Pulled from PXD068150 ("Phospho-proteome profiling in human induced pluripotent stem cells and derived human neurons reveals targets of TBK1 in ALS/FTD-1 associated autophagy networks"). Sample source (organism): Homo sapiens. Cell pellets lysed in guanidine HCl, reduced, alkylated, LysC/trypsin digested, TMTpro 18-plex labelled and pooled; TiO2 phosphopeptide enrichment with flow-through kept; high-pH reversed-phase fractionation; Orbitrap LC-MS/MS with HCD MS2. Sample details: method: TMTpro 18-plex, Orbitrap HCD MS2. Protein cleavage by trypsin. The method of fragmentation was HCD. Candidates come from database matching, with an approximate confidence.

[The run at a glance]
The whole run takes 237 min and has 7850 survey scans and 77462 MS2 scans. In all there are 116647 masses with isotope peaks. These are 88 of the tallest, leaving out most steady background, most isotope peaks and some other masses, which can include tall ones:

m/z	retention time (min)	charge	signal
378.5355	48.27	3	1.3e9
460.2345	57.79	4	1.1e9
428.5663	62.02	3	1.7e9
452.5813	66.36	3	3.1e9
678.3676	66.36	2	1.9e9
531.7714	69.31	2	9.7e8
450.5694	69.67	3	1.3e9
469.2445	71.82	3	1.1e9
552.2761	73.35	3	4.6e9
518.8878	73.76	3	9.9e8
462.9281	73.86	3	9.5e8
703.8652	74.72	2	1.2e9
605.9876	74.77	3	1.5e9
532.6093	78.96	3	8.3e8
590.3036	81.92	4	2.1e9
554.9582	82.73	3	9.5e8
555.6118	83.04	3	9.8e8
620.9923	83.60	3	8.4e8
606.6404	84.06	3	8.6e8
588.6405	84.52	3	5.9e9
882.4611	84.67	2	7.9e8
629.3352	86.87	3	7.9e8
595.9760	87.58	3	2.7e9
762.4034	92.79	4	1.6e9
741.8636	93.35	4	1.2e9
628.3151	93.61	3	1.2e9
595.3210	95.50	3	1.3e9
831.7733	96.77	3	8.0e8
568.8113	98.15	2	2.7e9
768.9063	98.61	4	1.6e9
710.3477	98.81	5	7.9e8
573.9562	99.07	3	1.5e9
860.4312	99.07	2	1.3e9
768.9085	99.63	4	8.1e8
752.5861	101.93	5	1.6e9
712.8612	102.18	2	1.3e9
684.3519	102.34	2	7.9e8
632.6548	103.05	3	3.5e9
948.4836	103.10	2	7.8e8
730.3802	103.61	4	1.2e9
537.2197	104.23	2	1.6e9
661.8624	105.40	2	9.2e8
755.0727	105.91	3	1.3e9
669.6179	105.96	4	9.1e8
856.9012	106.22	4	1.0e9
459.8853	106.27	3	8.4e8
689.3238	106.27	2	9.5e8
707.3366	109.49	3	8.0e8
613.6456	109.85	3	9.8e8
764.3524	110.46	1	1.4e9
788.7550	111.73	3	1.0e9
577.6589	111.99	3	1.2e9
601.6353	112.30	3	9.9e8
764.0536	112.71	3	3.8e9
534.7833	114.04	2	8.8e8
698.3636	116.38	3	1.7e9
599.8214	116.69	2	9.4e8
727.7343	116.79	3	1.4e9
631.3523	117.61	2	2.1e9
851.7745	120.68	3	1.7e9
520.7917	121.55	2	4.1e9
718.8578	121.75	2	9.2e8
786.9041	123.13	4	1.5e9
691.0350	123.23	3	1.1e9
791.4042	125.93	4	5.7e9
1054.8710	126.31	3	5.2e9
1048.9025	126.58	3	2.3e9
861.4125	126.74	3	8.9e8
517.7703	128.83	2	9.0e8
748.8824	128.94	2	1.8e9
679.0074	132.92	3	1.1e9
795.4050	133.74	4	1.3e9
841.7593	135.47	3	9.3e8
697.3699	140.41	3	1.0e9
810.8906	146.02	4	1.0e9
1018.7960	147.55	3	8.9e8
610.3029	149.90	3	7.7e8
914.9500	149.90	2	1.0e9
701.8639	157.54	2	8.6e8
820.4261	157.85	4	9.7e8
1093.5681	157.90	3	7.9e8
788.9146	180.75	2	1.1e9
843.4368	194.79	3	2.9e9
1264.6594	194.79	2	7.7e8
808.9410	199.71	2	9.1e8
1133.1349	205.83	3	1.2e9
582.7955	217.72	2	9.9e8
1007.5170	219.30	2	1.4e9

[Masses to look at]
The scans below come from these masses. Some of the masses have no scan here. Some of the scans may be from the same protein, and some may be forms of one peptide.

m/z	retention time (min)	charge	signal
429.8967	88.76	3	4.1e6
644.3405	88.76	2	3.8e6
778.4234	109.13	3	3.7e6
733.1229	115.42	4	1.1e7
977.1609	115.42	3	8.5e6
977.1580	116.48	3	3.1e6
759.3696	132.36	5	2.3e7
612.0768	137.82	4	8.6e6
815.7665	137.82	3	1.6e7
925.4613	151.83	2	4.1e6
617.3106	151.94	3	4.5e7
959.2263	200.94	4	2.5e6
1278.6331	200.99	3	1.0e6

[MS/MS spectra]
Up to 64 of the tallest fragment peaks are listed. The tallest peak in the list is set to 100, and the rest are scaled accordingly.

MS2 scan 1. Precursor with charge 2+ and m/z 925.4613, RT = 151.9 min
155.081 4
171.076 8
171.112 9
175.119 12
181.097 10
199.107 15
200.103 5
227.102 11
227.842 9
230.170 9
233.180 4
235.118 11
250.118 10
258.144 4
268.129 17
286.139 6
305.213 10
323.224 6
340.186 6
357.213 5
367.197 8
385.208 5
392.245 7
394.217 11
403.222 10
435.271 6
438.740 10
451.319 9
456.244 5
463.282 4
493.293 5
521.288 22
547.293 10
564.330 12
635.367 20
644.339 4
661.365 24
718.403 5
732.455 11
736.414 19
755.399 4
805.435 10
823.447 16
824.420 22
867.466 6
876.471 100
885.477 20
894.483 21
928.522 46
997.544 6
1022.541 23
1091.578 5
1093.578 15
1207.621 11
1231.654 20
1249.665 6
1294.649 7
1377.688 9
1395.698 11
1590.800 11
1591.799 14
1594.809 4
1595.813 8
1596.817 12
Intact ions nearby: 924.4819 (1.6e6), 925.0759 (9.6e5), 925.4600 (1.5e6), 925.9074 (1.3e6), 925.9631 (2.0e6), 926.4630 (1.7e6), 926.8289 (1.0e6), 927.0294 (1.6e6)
Proposed peptides:
1. (tmtpro)-SEPHS(ph)PGIPEIFR | confident
Protein: Zinc finger protein 280C (ZNF280C, Q8ND82)
Peak assignments: y1 (175.12), intact tag (305.21), internal-IPE (340.19), b1 (392.25), y3 (435.27), a2 (493.29), b2 (521.29), y5-17 (644.34), y5 (661.37), b4 (755.40), b5-98 (824.42), p-98(2+) (876.47), y8 (928.52), y9-98 (997.54), b8-98 (1091.58), y11-98 (1231.65)

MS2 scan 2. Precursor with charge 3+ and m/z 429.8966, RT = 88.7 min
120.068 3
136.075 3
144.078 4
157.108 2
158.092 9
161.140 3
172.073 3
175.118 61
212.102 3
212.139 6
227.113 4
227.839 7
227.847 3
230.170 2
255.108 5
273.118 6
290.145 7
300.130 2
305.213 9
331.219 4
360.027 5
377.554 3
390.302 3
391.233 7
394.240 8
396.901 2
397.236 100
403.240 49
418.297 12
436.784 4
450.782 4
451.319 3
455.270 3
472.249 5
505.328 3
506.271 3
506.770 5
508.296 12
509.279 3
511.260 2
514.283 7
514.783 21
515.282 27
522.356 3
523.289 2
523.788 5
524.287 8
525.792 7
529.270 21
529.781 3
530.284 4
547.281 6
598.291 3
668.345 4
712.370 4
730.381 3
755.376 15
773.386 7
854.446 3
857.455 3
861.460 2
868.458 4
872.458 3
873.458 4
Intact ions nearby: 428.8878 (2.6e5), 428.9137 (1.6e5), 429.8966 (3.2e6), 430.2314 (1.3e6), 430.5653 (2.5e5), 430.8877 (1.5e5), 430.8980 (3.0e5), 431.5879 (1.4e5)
Proposed peptides:
1. (tmtpro)-LSRGS(ph)IDR | confident
Protein: Focal adhesion kinase 1 (PTK2, Q05397)
Peak assignments: y1-18 (157.11), y1-17 (158.09), y1 (175.12), y2-17 (273.12), y2 (290.15), intact tag (305.21), b3(2+) (331.22), a1 (390.30), b5-98(2+) (394.24), p-98(3+) (397.24), b1 (418.30), b6-98(2+) (450.78), y4-98 (472.25), b2 (505.33), b7-98(2+) (508.30), y5-98 (529.27)

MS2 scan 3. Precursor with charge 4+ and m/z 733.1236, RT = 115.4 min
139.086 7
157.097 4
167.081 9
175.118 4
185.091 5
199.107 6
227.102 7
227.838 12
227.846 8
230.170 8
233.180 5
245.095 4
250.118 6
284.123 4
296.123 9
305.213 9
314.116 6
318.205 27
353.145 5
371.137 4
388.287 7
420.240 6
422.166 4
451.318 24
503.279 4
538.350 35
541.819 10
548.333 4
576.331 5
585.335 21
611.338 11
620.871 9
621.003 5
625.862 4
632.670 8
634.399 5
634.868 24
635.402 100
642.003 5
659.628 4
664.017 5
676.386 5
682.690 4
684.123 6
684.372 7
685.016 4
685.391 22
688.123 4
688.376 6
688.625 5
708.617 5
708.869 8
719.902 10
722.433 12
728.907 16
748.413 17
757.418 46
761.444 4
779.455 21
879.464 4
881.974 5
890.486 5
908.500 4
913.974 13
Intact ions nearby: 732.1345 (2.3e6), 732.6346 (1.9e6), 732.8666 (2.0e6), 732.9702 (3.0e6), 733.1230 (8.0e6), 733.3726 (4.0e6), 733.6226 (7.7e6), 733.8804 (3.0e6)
Proposed peptides:
1. (tmtpro)-DK(tmtpro)TESVTSGPM(ox)S(ph)PEGSPSK(tmtpro) | probable
Protein: Beta-adducin (ADD2, P35612)
Peak assignments: internal-SP-28 (157.10), internal-SP-18 (167.08), internal-SP (185.09), internal-PE-28 (199.11), internal-PE (227.10), internal-PM(ox) (245.10), internal-PEG (284.12), intact tag (305.21), y3(2+) (318.21), b1 (420.24), y1 (451.32), y7(2+) (503.28), y2 (538.35), b4(2+) (541.82), b5-18(2+) (576.33), b5(2+) (585.34), b6-18(2+) (625.86), b6(2+) (634.87), y3 (635.40), b7-18(2+) (676.39), b7(2+) (685.39), b8-18(2+) (719.90), y4 (722.43), b8(2+) (728.91), b9-18(2+) (748.41), b9(2+) (757.42), y5-18 (761.44), y5 (779.46), b11(2+) (879.46), y6-18 (890.49), y6 (908.50), b12-98(2+) (913.97)

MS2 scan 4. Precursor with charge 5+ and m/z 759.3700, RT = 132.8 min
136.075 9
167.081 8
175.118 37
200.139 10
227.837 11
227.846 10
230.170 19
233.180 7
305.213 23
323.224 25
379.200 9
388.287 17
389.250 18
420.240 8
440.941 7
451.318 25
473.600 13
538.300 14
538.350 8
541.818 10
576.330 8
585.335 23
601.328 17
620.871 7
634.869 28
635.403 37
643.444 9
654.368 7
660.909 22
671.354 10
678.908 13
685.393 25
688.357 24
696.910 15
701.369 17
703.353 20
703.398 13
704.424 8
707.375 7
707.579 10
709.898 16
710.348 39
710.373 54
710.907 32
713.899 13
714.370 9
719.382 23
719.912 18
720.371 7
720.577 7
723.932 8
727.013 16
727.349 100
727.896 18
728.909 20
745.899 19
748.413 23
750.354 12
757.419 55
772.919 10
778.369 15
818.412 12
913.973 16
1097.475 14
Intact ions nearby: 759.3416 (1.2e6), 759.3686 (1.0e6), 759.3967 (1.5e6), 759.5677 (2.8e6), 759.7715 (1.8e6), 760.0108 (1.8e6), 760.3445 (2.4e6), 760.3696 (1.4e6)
Compared with scan 3, this peptide measures about 863.35 Da heavier. The peaks in common include scan 3's b5(2+), b6(2+), b7(2+), b8(2+), b9(2+), y1, y2 and y3.
Proposed peptides:
1. (tmtpro)-DK(tmtpro)TESVTSGPM(ox)S(ph)PEGS(ph)PSK(tmtpro)S(ph)PSK(tmtpro) | probable
Protein: Beta-adducin (ADD2, P35612)
Peak assignments: intact tag (305.21), b1 (420.24), y1 (451.32), y7(3+) (473.60), y2 (538.35), b4(2+) (541.82), b5-18(2+) (576.33), b5(2+) (585.34), b6(2+) (634.87), y3 (635.40), y7-98(2+) (660.91), b7(2+) (685.39), y4-98 (704.42), y7(2+) (709.90), b8(2+) (728.91), b9-18(2+) (748.41), b9(2+) (757.42), y9-98(2+) (772.92), b12-98(2+) (913.97)

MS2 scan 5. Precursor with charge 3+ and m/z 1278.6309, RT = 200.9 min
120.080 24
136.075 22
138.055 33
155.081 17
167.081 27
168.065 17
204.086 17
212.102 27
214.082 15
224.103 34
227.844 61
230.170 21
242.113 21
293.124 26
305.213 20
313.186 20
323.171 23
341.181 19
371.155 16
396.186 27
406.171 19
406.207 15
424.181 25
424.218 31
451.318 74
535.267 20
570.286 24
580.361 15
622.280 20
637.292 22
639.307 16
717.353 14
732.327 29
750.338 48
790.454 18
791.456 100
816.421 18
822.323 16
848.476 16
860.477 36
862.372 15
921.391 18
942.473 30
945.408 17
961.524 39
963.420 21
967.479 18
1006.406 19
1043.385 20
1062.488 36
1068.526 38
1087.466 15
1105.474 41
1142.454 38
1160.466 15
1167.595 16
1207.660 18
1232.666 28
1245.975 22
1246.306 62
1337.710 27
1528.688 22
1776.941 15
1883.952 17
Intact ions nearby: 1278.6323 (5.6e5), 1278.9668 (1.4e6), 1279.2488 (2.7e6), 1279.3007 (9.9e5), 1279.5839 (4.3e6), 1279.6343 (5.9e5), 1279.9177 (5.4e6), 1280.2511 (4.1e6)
Proposed peptides:
1. (tmtpro)-DDS(ph)EETVPNPFSQLTDQELEEYK(tmtpro)K(tmtpro) | possible
Protein: Beta-adducin (ADD2, P35612), if the peptide is right
Peak assignments: immonium F (120.08), immonium Y (136.08), intact tag (305.21), y1 (451.32), b2 (535.27), b5-98 (862.37), b6-98 (963.42), b6-18 (1043.39), b7-98 (1062.49), b7-18 (1142.45), b7 (1160.47), p-98(3+) (1245.98), p-98(3+) M+1 (1246.31), y17(2+) (1337.71)

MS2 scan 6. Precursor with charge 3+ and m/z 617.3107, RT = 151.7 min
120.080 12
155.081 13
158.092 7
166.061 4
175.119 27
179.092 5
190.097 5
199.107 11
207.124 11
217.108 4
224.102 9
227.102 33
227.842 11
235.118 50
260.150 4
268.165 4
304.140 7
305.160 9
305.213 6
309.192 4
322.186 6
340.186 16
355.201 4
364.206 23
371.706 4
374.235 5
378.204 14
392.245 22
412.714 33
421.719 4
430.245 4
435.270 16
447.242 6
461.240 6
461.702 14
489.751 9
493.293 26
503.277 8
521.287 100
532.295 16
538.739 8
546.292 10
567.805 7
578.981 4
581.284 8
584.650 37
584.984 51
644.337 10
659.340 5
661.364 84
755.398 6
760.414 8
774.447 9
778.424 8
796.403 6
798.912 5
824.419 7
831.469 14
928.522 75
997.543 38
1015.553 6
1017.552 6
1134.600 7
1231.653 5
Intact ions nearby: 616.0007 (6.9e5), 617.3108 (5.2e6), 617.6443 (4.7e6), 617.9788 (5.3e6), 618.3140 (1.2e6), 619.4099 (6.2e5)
The same neutral mass as scan 1, at another charge and at about the same time. The peaks in common include that scan's b1, b2, b4, y1, y3, y5 and y8.
Proposed peptides:
1. (tmtpro)-SEPHS(ph)PGIPEIFR | confident
Protein: Zinc finger protein 280C (ZNF280C, Q8ND82)
Peak assignments: immonium F (120.08), internal-PG (155.08), y1-17 (158.09), y1 (175.12), internal-EP-28 (199.11), internal-PH-28 (207.12), internal-EP (227.10), internal-PH (235.12), internal-PGI (268.17), y2-17 (305.16), intact tag (305.21), y2 (322.19), internal-IPE (340.19), b4(2+) (378.20), b1 (392.25), b5-98(2+) (412.71), y3 (435.27), b6-98(2+) (461.24), b5(2+) (461.70), b7-98(2+) (489.75), a2 (493.29), b2-18 (503.28), b2 (521.29), b7(2+) (538.74), b8-98(2+) (546.29), y10-98(2+) (567.81), p-98(3+) (584.65), p-98(3+) M+1 (584.98), y5-17 (644.34), b10-98(2+) (659.34), y5 (661.36), b4 (755.40), y6 (774.45), b5-98 (824.42), y7 (831.47), y8 (928.52), y9-98 (997.54), y10-98 (1134.60), y11-98 (1231.65)

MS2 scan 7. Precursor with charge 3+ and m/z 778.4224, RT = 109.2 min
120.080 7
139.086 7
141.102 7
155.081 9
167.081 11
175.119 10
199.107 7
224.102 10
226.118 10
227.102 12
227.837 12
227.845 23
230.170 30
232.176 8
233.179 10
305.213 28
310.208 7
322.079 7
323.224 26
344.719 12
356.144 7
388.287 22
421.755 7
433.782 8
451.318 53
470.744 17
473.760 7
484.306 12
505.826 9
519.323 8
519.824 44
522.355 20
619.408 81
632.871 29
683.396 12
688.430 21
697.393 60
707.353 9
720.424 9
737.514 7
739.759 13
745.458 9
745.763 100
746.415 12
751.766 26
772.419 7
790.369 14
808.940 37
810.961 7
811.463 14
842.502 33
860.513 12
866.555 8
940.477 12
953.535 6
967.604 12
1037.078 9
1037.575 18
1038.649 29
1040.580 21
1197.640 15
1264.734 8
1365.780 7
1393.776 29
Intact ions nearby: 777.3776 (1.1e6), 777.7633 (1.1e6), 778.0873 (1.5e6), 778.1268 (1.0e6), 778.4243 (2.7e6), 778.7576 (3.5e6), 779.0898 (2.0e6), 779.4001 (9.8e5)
Proposed peptides:
1. (tmtpro)-K(tmtpro)ETAPEEPGS(ph)PAK(tmtpro) | confident
Protein: Beta-adducin (ADD2, P35612)
Peak assignments: internal-PG (155.08), internal-PE-28 (199.11), internal-PE (227.10), intact tag (305.21), y3(2+) (310.21), internal-PGS(ph) (322.08), y4-98(2+) (344.72), internal-PEE (356.14), y6-98(2+) (421.76), b2(2+) (433.78), y1 (451.32), y6(2+) (470.74), b3(2+) (484.31), b4(2+) (519.82), y2 (522.36), y3 (619.41), b6(2+) (632.87), y4-98 (688.43), b7(2+) (697.39), b1 (737.51), p-98(3+) (745.76), p-18(3+) (772.42), y12-17(2+) (790.37), b10-98(2+) (808.94), y6-98 (842.50), b2 (866.56), y6 (940.48), b3 (967.60), b4 (1038.65), y9-98 (1197.64), b6 (1264.73), a7 (1365.78), b7 (1393.78)

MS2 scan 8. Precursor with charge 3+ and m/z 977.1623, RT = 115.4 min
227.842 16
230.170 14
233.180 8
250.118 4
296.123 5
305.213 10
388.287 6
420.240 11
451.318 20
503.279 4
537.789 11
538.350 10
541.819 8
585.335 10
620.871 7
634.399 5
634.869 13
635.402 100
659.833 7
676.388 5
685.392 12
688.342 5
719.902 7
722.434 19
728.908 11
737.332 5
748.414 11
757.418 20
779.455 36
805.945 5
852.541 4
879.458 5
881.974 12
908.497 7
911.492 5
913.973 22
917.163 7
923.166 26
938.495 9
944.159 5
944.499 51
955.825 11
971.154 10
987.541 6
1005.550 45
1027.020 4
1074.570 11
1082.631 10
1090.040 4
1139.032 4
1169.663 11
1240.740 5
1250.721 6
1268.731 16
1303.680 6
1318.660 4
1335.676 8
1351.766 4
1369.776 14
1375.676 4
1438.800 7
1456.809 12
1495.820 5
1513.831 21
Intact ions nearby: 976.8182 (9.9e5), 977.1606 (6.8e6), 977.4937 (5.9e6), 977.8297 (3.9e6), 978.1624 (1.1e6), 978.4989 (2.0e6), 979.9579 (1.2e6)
The same neutral mass as scan 3, at another charge and at about the same time. The peaks in common include scan 3's b11(2+), y1, y2, y3, y4, y5, y6 and y7(2+).
Proposed peptides:
1. (tmtpro)-DK(tmtpro)TESVTSGPM(ox)S(ph)PEGSPSK(tmtpro) | confident
Protein: Beta-adducin (ADD2, P35612)
Peak assignments: intact tag (305.21), b1 (420.24), y1 (451.32), y7(2+) (503.28), y8-98(2+) (537.79), y2 (538.35), b4(2+) (541.82), b5(2+) (585.34), b6(2+) (634.87), y3 (635.40), y10-98(2+) (659.83), b7-18(2+) (676.39), b7(2+) (685.39), y11-98(2+) (688.34), b8-18(2+) (719.90), y4 (722.43), b8(2+) (728.91), y11(2+) (737.33), b9-18(2+) (748.41), b9(2+) (757.42), y5 (779.46), b10(2+) (805.95), b2 (852.54), b11(2+) (879.46), y6 (908.50), b12-98(2+) (913.97), p-98(3+) (944.50), p-64(3+) (955.83), p-18(3+) (971.15), y7-18 (987.54), y7 (1005.55), b14-98(2+) (1027.02), y8-98 (1074.57), b4 (1082.63), b16-18(2+) (1139.03), b5 (1169.66), a6 (1240.74), b6-18 (1250.72), b6 (1268.73), y10-98 (1318.66), b7-18 (1351.77), b7 (1369.78), y11-98 (1375.68), b8-18 (1438.80), b8 (1456.81), b9-18 (1495.82), b9 (1513.83)

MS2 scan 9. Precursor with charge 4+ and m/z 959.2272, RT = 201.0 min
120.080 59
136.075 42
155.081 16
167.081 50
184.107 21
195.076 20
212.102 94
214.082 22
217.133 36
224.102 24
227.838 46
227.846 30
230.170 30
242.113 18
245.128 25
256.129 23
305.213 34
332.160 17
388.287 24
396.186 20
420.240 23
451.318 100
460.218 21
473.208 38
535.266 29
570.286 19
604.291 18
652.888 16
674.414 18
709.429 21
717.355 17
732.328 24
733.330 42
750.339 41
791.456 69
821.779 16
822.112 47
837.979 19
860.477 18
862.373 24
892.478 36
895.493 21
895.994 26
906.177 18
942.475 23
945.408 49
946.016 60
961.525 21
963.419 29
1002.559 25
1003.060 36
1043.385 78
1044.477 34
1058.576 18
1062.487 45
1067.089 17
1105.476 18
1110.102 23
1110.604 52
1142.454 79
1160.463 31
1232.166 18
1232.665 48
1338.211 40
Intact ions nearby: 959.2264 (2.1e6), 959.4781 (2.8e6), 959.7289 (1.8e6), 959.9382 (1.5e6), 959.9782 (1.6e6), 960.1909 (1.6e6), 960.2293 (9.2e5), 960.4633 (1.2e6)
Proposed peptides:
1. (tmtpro)-DDS(ph)EETVPNPFSQLTDQELEEYK(tmtpro)K(tmtpro) | confident
Protein: Beta-adducin (ADD2, P35612)
Peak assignments: immonium F (120.08), immonium Y (136.08), intact tag (305.21), internal-PFS (332.16), b1 (420.24), y1 (451.32), internal-PFSQ (460.22), b2 (535.27), b3-98 (604.29), y5(2+) (652.89), y6(2+) (709.43), b4-98 (733.33), y15(3+) (821.78), y15(3+) M+1 (822.11), y8(2+) (837.98), b5-98 (862.37), y9(2+) (895.49), y9(2+) M+1 (895.99), y10(2+) (946.02), b6-98 (963.42), y11(2+) (1002.56), y11(2+) M+1 (1003.06), b6-18 (1043.39), b7-98 (1062.49), y13(2+) (1110.10), y13(2+) M+1 (1110.60), b7-18 (1142.45), b7 (1160.46), y15(2+) (1232.17), y15(2+) M+1 (1232.67)

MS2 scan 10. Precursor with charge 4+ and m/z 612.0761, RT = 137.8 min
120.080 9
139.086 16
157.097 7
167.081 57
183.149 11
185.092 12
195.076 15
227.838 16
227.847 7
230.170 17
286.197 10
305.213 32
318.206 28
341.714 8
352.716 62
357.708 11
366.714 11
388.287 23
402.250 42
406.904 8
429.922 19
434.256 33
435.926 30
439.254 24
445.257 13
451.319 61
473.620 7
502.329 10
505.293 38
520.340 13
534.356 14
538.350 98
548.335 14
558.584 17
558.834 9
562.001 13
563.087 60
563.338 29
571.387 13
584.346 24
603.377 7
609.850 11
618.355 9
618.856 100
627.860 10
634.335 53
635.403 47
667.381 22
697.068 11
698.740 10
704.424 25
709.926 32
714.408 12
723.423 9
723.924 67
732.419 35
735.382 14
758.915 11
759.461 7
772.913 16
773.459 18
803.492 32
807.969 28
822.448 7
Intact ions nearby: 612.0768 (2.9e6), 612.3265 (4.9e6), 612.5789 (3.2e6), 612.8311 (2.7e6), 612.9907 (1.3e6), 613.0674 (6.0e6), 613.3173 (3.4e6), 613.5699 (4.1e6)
Proposed peptides:
1. (tmtpro)-EAETK(tmtpro)S(ph)PLVS(ph)PSK(tmtpro) | confident
Protein: Beta-adducin (ADD2, P35612)
Peak assignments: internal-PS-28 (157.10), internal-PS-18 (167.08), internal-PS (185.09), intact tag (305.21), y3(2+) (318.21), y4-98(2+) (352.72), y5-98(2+) (402.25), b1 (434.26), y1 (451.32), b2 (505.29), y2-18 (520.34), internal-TK(tmtpro) (534.36), y2 (538.35), b5(2+) (584.35), b6-98(2+) (618.86), b3 (634.34), y3 (635.40), b7-98(2+) (667.38), y4-98 (704.42), b8-98(2+) (723.92), b4 (735.38), b8(2+) (772.91), b9-98(2+) (773.46), y5-98 (803.49), b9(2+) (822.45)

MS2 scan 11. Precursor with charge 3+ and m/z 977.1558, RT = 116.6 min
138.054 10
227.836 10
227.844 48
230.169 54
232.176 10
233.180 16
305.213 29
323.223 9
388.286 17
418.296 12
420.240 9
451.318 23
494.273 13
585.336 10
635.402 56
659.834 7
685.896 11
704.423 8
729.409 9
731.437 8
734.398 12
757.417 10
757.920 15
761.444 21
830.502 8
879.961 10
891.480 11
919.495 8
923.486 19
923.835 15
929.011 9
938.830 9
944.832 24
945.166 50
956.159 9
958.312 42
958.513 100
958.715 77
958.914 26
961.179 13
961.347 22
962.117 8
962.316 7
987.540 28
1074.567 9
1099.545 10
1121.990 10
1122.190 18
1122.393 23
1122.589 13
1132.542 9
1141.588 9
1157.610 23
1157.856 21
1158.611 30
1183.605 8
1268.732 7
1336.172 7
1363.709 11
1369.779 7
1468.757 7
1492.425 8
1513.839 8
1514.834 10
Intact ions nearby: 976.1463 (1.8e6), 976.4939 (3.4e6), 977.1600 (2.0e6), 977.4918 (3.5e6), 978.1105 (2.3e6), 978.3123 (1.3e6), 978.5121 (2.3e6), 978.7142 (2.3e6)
Same precursor as scan 8. A modification may sit on another residue here, which would move the fragments between the two sites. Recurring here: that scan's b1, b5(2+), b6, b7, b9, b9(2+), y1 and y3.
Proposed peptides:
1. (tmtpro)-DK(tmtpro)TESVTSGPM(ox)SPEGS(ph)PSK(tmtpro) | probable
Protein: Beta-adducin (ADD2, P35612)
Peak assignments: intact tag (305.21), b1 (420.24), y1 (451.32), y7-98(2+) (494.27), b5(2+) (585.34), y3 (635.40), y10-98(2+) (659.83), y4-98 (704.42), b9(2+) (757.42), b9(2+) M+1 (757.92), y5-98 (761.44), y7-98 (987.54), y8-98 (1074.57), b6 (1268.73), b7 (1369.78), b9 (1513.84), b9 M+1 (1514.83)

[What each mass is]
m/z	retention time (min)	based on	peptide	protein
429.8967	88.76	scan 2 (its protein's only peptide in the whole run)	(tmtpro)-LSRGS(ph)IDR	PTK2 (rests on one peptide)
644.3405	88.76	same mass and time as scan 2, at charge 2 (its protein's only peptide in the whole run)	(tmtpro)-LSRGS(ph)IDR	PTK2 (rests on one peptide)
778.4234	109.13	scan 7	(tmtpro)-K(tmtpro)ETAPEEPGS(ph)PAK(tmtpro)	ADD2
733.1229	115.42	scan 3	(tmtpro)-DK(tmtpro)TESVTSGPM(ox)S(ph)PEGSPSK(tmtpro)	ADD2
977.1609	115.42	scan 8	(tmtpro)-DK(tmtpro)TESVTSGPM(ox)S(ph)PEGSPSK(tmtpro)	ADD2
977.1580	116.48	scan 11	(tmtpro)-DK(tmtpro)TESVTSGPM(ox)SPEGS(ph)PSK(tmtpro)	ADD2
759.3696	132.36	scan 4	(tmtpro)-DK(tmtpro)TESVTSGPM(ox)S(ph)PEGS(ph)PSK(tmtpro)S(ph)PSK(tmtpro)	ADD2
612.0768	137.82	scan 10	(tmtpro)-EAETK(tmtpro)S(ph)PLVS(ph)PSK(tmtpro)	ADD2
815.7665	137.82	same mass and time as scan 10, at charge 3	(tmtpro)-EAETK(tmtpro)S(ph)PLVS(ph)PSK(tmtpro)	ADD2
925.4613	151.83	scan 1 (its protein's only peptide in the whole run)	(tmtpro)-SEPHS(ph)PGIPEIFR	ZNF280C (rests on one peptide)
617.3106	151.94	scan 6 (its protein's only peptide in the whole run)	(tmtpro)-SEPHS(ph)PGIPEIFR	ZNF280C (rests on one peptide)
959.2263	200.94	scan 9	(tmtpro)-DDS(ph)EETVPNPFSQLTDQELEEYK(tmtpro)K(tmtpro)	ADD2
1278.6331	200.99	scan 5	(tmtpro)-DDS(ph)EETVPNPFSQLTDQELEEYK(tmtpro)K(tmtpro) (uncertain)	ADD2, if the peptide is right

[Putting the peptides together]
- Scans 3, 4, 7, 8, 9, 10 and 11: 5 peptides of Beta-adducin (ADD2, P35612). These scans cover residues 547-570, 583-595, 608-620 and 682-704 of its 726 residues. Scan 5 may belong here too.